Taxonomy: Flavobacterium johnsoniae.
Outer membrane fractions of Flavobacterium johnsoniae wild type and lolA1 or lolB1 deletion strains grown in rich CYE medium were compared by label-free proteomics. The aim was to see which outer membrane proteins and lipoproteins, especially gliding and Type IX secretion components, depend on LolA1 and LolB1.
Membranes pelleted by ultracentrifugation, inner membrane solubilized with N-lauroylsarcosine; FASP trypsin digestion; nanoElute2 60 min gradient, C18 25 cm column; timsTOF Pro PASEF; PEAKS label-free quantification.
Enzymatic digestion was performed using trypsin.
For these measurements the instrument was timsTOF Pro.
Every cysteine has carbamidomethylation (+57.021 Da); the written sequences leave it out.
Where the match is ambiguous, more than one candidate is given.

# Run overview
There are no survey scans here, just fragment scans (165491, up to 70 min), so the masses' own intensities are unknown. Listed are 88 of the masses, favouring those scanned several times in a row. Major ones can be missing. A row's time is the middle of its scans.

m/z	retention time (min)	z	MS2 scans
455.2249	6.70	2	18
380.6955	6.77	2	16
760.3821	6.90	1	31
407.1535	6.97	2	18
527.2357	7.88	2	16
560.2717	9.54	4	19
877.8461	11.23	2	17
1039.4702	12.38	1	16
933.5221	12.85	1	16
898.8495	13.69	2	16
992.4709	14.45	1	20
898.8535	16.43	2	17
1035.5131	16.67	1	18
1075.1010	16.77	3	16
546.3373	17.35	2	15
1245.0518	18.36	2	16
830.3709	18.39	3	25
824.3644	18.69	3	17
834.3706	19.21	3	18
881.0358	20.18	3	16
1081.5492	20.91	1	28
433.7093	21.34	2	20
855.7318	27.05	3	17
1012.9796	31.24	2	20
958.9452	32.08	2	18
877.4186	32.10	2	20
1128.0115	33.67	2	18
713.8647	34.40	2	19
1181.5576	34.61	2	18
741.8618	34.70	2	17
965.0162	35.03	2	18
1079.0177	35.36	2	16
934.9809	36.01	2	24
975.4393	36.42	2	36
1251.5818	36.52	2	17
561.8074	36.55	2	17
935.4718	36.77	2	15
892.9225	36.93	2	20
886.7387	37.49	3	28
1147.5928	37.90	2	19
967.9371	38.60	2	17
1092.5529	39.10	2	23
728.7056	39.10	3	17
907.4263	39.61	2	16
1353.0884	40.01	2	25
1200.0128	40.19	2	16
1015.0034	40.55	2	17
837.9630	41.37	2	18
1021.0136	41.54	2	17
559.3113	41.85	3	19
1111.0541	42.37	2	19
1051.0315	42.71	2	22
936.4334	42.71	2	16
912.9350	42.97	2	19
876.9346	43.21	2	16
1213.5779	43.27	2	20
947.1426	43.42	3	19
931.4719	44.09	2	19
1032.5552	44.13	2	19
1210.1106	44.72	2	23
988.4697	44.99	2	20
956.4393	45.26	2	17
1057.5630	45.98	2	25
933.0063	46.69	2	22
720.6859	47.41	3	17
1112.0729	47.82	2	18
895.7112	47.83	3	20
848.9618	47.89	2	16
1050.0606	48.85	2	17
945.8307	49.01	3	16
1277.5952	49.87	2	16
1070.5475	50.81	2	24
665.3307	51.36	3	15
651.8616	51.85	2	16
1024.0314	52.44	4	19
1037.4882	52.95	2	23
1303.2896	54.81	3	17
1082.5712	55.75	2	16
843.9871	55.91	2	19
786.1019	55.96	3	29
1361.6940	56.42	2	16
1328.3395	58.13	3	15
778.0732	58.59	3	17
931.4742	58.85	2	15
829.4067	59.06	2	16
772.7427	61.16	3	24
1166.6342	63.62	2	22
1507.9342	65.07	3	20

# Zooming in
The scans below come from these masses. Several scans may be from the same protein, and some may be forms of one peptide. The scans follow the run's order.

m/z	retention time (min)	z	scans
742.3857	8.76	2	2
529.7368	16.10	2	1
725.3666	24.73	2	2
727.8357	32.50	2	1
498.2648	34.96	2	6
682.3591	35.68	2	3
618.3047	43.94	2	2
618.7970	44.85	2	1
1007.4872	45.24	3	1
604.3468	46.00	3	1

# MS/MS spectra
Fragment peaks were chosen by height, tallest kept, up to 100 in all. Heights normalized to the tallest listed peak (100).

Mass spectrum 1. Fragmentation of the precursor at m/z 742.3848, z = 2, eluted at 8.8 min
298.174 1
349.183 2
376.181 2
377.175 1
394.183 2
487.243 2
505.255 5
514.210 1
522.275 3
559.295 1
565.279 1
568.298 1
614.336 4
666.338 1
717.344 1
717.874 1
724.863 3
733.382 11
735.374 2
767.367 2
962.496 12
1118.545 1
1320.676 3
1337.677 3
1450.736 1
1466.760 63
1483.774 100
Peak assignments: 962.496 = y10; 614.336 = y12^2+; 394.183 = b3; 522.275 = b4; 568.298 = b11^2+; 1337.677 = b13; 505.255 = b4-NH3; 1118.545 = b11-NH3; 559.295 = b11-H2O^2+; 733.382 = precursor-H2O^2+; 1483.774 = precursor
Plausible peptides:
* QQHKPVTTSGAMAK (90%)
Protein: Cyclohex-1-ene-1-carbonyl-CoA dehydrogenase (SAMN05444388_11358, A0A1M5U932)

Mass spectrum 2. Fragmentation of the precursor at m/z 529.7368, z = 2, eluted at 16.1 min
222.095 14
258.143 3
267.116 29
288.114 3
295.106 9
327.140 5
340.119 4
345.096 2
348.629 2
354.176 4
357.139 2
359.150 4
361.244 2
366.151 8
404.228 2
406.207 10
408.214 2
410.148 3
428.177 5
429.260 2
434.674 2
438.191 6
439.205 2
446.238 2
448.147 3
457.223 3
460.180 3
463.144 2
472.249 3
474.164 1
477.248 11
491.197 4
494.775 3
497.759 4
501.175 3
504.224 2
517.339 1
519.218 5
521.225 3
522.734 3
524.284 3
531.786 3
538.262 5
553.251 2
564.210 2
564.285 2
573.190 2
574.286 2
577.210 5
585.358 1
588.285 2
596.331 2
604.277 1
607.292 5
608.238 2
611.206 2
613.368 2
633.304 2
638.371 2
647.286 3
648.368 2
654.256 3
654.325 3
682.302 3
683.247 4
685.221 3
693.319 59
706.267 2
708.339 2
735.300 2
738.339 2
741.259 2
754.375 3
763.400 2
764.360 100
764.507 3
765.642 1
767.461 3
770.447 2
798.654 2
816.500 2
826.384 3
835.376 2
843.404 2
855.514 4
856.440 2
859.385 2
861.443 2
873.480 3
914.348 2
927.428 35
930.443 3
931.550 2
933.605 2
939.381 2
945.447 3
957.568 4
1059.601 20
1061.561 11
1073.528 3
Peak assignments: 406.207 = y3; 477.248 = y4; 693.319 = y6; 764.360 = y7; 927.428 = y8; 295.106 = b2; 366.151 = b3; 588.285 = y5-H2O; 564.210 = b5-H2O; 267.116 = a2; 521.225 = precursor-NH3^2+; 448.147 = internal SEAC
Plausible peptides:
* MYASEACVK (99%)
Protein: Cyclohex-1-ene-1-carbonyl-CoA dehydrogenase (SAMN05444388_11358, A0A1M5U932)

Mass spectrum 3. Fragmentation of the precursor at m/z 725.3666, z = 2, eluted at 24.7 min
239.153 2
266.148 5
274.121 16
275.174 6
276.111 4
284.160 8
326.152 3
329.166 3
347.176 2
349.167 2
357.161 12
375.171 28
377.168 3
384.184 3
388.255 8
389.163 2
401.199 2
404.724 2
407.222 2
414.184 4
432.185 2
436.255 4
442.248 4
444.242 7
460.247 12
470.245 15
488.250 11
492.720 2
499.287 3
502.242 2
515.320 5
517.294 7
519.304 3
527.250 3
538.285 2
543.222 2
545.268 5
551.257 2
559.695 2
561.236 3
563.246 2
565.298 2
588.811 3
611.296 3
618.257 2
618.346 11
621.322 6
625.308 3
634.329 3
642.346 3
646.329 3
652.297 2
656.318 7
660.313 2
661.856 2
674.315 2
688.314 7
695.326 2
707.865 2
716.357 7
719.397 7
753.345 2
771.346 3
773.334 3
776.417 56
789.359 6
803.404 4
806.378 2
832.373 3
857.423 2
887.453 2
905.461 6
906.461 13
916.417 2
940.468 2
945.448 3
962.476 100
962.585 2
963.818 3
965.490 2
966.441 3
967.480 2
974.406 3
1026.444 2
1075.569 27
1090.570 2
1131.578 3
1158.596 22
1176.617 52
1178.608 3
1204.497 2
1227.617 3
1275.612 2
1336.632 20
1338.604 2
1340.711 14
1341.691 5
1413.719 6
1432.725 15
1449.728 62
Peak assignments: 275.174 = y2; 388.255 = y3; 517.294 = y4; 618.346 = y5; 719.397 = y6; 776.417 = y7; 905.461 = y8; 962.476 = y9; 1075.569 = y10; 538.285 = y10^2+; 1176.617 = y11; 588.811 = y11^2+; 1336.632 = y12; 274.121 = b2; 375.171 = b3; 488.250 = b4; 545.268 = b5; 674.315 = b6; 832.373 = b8; 499.287 = y4-H2O; 887.453 = y8-H2O; 945.448 = y9-NH3; 1158.596 = y11-H2O; 660.313 = y12-NH3^2+; 357.161 = b3-H2O; 470.245 = b4-H2O; 656.318 = b6-H2O; 347.176 = a3; 716.357 = precursor-H2O^2+; 1449.728 = precursor
Plausible peptides:
* LCTIGEGTTEIQK (99%)
Protein: Cyclohex-1-ene-1-carbonyl-CoA dehydrogenase (SAMN05444388_11358, A0A1M5U932)

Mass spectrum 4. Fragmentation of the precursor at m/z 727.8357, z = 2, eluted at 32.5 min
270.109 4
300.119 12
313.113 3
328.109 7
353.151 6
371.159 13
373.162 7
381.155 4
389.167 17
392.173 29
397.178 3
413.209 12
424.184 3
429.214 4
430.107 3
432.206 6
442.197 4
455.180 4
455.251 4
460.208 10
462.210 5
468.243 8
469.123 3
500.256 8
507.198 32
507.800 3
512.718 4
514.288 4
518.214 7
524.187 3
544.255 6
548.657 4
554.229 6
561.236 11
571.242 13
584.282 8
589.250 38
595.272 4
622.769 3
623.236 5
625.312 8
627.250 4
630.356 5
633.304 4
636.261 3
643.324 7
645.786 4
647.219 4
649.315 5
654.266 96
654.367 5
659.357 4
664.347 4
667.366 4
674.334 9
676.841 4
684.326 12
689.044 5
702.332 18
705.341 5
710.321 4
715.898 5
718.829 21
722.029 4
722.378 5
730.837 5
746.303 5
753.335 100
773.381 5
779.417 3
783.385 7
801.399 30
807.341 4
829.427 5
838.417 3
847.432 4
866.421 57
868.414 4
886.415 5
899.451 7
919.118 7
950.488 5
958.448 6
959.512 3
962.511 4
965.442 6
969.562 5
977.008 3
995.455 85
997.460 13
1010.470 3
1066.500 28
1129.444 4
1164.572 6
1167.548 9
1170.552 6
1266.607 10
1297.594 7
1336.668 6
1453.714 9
Peak assignments: 392.173 = y3; 507.198 = y4; 654.266 = y5; 753.335 = y6; 866.421 = y7; 995.455 = y8; 1066.500 = y9; 1167.548 = y10; 584.282 = y10^2+; 389.167 = b4; 460.208 = b5; 589.250 = b6; 702.332 = b7; 801.399 = b8; 636.261 = y5-H2O; 270.109 = b3-H2O; 371.159 = b4-H2O; 442.197 = b5-H2O; 571.242 = b6-H2O; 684.326 = b7-H2O; 783.385 = b8-H2O; 432.206 = a5; 674.334 = a7; 718.829 = precursor-H2O^2+
Plausible peptides:
* ASETAELVFDGCR (99%)
Protein: Cyclohex-1-ene-1-carbonyl-CoA dehydrogenase (SAMN05444388_11358, A0A1M5U932)

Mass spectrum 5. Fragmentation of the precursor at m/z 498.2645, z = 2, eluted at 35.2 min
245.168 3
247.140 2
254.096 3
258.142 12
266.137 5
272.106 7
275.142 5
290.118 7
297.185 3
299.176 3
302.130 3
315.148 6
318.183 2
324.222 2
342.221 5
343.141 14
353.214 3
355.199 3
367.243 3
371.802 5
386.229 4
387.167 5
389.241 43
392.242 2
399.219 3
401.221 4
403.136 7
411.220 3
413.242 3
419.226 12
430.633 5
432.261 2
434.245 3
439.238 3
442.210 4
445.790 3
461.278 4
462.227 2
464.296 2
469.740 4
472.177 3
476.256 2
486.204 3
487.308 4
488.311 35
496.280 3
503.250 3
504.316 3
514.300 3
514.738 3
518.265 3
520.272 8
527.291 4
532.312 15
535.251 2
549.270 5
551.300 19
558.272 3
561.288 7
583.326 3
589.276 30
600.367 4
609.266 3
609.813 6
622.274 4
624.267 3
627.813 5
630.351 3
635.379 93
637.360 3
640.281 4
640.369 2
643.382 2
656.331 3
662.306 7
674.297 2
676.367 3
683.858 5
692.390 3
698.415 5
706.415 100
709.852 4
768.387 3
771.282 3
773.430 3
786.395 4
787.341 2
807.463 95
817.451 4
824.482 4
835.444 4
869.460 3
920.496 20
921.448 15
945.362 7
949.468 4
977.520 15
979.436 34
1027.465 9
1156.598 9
Peak assignments: 389.241 = y3; 488.311 = y4; 635.379 = y5; 706.415 = y6; 807.463 = y7; 290.118 = b3; 920.496 = y8-H2O; 272.106 = b3-H2O; 343.141 = b4-H2O; 318.183 = internal AFV
Plausible peptides:
* GMTAFVLEK (99%)
Protein: Cyclohex-1-ene-1-carbonyl-CoA dehydrogenase (SAMN05444388_11358, A0A1M5U932)

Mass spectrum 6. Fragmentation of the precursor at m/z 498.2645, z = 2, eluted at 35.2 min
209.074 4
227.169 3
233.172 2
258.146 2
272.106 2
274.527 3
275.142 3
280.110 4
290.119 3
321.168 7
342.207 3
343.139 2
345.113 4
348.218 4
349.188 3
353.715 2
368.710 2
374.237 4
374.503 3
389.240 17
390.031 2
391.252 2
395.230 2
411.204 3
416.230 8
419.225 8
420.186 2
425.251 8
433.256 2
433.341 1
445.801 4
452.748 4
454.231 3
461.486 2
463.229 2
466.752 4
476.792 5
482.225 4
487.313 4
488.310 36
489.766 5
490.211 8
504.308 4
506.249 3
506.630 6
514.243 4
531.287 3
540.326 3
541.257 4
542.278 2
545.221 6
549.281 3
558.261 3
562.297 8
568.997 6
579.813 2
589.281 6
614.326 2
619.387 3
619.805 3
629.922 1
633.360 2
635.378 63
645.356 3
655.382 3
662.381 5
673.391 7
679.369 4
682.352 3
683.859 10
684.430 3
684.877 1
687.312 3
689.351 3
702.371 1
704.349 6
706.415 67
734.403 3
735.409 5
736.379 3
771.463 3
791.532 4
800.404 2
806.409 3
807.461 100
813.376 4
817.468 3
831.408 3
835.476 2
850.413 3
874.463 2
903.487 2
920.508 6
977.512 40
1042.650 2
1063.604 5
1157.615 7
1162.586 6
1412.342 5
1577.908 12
Same precursor as scan 5 and at about the same time. Recurring here: that scan's b3, y3, y4, y5, y6 and y7.
Peak assignments: 389.240 = y3; 488.310 = y4; 635.378 = y5; 706.415 = y6; 353.715 = y6^2+; 807.461 = y7; 290.119 = b3; 258.146 = y2-H2O; 395.230 = y7-H2O^2+; 272.106 = b3-H2O; 490.211 = b5-H2O; 589.281 = b6-H2O; 702.371 = b7-H2O; 831.408 = b8-H2O
Plausible peptides:
* GMTAFVLEK (99%)
Protein: Cyclohex-1-ene-1-carbonyl-CoA dehydrogenase (SAMN05444388_11358, A0A1M5U932)

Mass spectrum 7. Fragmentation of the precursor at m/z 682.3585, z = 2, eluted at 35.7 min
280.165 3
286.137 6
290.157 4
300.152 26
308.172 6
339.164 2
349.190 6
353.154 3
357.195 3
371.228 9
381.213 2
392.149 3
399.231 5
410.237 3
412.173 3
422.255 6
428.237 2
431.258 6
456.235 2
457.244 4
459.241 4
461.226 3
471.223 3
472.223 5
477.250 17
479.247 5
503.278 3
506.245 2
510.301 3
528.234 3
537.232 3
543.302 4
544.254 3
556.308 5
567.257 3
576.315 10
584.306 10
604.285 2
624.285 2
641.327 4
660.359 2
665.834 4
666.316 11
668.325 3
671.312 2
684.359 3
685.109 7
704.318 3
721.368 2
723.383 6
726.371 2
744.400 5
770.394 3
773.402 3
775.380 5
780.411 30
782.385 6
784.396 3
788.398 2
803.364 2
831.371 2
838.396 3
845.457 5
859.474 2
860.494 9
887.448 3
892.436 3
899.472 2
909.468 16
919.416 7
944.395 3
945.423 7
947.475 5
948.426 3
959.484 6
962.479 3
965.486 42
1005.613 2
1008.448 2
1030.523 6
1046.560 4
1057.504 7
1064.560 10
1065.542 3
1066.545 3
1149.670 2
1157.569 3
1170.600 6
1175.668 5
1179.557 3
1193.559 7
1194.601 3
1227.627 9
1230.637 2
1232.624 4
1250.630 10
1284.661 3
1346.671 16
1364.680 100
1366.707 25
Peak assignments: 349.190 = y3; 477.250 = y4; 576.315 = y5; 723.383 = y6; 780.411 = y7; 965.486 = y9; 1064.560 = y10; 1250.630 = y12; 300.152 = b3; 399.231 = b4; 584.306 = b6; 641.327 = b7; 788.398 = b8; 887.448 = b9; 459.241 = y4-H2O; 1232.624 = y12-H2O; 381.213 = b4-H2O; 770.394 = b8-H2O; 371.228 = a4; 556.308 = a6; 859.474 = a9
Plausible peptides:
* LGEVGQGFVQAMK (99%)
Protein: Cyclohex-1-ene-1-carbonyl-CoA dehydrogenase (SAMN05444388_11358, A0A1M5U932)

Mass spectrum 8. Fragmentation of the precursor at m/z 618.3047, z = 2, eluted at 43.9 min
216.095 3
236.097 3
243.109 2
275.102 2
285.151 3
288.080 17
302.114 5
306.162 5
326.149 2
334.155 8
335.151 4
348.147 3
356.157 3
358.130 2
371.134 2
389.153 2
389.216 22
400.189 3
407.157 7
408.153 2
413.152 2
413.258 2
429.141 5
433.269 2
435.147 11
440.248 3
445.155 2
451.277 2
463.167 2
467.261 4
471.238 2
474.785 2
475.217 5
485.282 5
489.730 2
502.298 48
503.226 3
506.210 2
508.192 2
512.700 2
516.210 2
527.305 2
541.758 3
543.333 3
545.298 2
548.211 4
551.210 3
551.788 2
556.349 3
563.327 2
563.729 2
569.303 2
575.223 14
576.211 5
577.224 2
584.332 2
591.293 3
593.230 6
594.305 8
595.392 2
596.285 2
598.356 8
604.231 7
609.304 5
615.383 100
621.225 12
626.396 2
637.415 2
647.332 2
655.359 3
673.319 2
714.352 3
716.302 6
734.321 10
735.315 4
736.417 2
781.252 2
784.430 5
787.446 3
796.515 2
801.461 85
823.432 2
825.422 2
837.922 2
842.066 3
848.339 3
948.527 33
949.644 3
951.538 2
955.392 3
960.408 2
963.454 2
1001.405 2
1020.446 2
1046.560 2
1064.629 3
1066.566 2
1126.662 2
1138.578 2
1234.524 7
Peak assignments: 389.216 = y4; 502.298 = y5; 615.383 = y6; 801.461 = y7; 948.527 = y8; 288.080 = b3; 435.147 = b4; 621.225 = b5; 734.321 = b6; 598.356 = y6-NH3; 784.430 = y7-NH3; 551.788 = y10-H2O^2+; 716.302 = b6-H2O; 407.157 = a4; 609.304 = precursor-H2O^2+; 243.109 = internal NGA; 306.162 = internal FW-CO; 334.155 = internal FW
Plausible peptides:
* DGDFWIINGAK (99%)
Protein: Cyclohex-1-ene-1-carbonyl-CoA dehydrogenase (SAMN05444388_11358, A0A1M5U932)

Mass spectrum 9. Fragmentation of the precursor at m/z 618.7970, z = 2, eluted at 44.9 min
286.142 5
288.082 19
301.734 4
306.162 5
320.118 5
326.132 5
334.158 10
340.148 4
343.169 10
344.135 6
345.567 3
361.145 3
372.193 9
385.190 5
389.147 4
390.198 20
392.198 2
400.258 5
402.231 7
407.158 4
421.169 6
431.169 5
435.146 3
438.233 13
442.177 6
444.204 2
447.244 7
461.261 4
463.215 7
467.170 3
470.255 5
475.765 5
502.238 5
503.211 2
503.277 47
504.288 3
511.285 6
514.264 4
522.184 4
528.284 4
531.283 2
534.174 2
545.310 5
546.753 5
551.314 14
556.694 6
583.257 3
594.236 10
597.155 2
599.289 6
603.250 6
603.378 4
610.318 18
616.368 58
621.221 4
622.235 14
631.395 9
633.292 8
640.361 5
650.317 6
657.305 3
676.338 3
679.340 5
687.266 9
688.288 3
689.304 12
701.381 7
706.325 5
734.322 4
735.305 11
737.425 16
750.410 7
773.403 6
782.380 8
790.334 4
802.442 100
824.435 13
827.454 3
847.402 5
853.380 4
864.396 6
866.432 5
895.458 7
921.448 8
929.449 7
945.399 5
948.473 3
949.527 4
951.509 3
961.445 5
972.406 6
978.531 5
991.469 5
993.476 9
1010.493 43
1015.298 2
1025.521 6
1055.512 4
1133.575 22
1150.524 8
Compared with scan 8, this peptide measures about 0.98 Da heavier. Shared peaks include scan 8's b3, b4, b5 and b6. Shifted by that mass: that scan's y4 to 390.198, y5 to 503.277, y6 to 616.368, y7 to 802.442, y8 to 949.527.
Peak assignments: 390.198 = y4; 503.277 = y5; 616.368 = y6; 802.442 = y7; 949.527 = y8; 288.082 = b3; 435.146 = b4; 621.221 = b5; 734.322 = b6; 847.402 = b7; 945.399 = b8-NH3; 407.158 = a4; 286.142 = internal IN[Deamidated]G; 528.284 = internal WIIN[Deamidated]
Plausible peptides:
* DGDFWIIN[Deamidated]GAK (95%)
Protein: Cyclohex-1-ene-1-carbonyl-CoA dehydrogenase (SAMN05444388_11358, A0A1M5U932)

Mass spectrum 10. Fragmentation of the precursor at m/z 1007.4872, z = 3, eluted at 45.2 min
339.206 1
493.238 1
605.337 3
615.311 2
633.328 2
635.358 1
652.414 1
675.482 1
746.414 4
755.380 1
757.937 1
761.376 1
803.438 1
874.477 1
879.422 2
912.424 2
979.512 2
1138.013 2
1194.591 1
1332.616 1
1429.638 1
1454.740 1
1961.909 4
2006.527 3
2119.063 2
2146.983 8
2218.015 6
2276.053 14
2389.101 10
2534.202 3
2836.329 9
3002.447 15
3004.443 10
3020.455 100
Peak assignments: 2146.983 = y21; 2218.015 = y22; 1138.013 = y23^2+; 1332.616 = y26^2+; 2836.329 = y28; 633.328 = b6; 746.414 = b7; 803.438 = b8; 874.477 = b9; 339.206 = b4-H2O; 615.311 = b6-H2O; 3020.455 = precursor
Plausible peptides:
* LATAEFIGAWGLTEHNTGSDAGGMNTTAVK (60%)
Protein: Cyclohex-1-ene-1-carbonyl-CoA dehydrogenase (SAMN05444388_11358, A0A1M5U932), if the peptide is right

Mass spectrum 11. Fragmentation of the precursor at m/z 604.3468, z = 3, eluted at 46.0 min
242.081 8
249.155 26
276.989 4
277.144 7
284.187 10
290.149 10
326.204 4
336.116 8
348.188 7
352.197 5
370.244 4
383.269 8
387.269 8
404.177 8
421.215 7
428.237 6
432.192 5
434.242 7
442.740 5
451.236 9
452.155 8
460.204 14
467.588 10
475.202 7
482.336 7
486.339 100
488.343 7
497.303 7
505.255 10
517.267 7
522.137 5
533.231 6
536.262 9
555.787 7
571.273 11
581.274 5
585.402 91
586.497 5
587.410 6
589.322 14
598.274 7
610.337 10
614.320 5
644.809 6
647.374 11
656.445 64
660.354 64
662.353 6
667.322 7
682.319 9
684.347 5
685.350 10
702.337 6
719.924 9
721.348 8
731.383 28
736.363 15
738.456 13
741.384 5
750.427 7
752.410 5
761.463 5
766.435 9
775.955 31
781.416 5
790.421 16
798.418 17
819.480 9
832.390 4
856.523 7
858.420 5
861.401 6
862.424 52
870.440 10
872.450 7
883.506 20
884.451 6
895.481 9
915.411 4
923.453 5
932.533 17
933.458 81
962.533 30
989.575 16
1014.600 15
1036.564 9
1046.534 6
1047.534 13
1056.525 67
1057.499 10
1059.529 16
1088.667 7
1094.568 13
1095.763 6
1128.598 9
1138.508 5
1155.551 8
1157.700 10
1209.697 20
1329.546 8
Peak assignments: 387.269 = y3; 486.339 = y4; 585.402 = y5; 656.445 = y6; 1014.600 = y10; 684.347 = b6; 884.451 = b8; 442.740 = b8^2+; 1056.525 = b10; 370.244 = y3-NH3; 667.322 = b6-NH3; 352.197 = internal ITH
Plausible peptides:
* NFITHAISGDVAVVIVR (99%)
Protein: Cyclohex-1-ene-1-carbonyl-CoA dehydrogenase (SAMN05444388_11358, A0A1M5U932)

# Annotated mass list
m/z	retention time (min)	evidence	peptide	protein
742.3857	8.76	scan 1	QQHKPVTTSGAMAK	Cyclohex-1-ene-1-carbonyl-CoA dehydrogenase (A0A1M5U932)
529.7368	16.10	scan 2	MYASEACVK	Cyclohex-1-ene-1-carbonyl-CoA dehydrogenase (A0A1M5U932)
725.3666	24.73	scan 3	LCTIGEGTTEIQK	Cyclohex-1-ene-1-carbonyl-CoA dehydrogenase (A0A1M5U932)
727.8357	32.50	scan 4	ASETAELVFDGCR	Cyclohex-1-ene-1-carbonyl-CoA dehydrogenase (A0A1M5U932)
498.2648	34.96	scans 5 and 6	GMTAFVLEK	Cyclohex-1-ene-1-carbonyl-CoA dehydrogenase (A0A1M5U932)
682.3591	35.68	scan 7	LGEVGQGFVQAMK	Cyclohex-1-ene-1-carbonyl-CoA dehydrogenase (A0A1M5U932)
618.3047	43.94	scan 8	DGDFWIINGAK	Cyclohex-1-ene-1-carbonyl-CoA dehydrogenase (A0A1M5U932)
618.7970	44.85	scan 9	DGDFWIIN[Deamidated]GAK	Cyclohex-1-ene-1-carbonyl-CoA dehydrogenase (A0A1M5U932)
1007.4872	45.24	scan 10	LATAEFIGAWGLTEHNTGSDAGGMNTTAVK (uncertain)	Cyclohex-1-ene-1-carbonyl-CoA dehydrogenase (A0A1M5U932), if the peptide is right
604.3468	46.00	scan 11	NFITHAISGDVAVVIVR	Cyclohex-1-ene-1-carbonyl-CoA dehydrogenase (A0A1M5U932)

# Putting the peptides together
- Scans 1, 2, 3, 4, 5, 6, 7, 8, 9 and 11: 8 peptides of Cyclohex-1-ene-1-carbonyl-CoA dehydrogenase (SAMN05444388_11358, A0A1M5U932). These scans cover residues 144-171, 180-188, 206-218, 225-237, 307-329 and 358-370 of its 380 residues. Scan 10 may belong here too.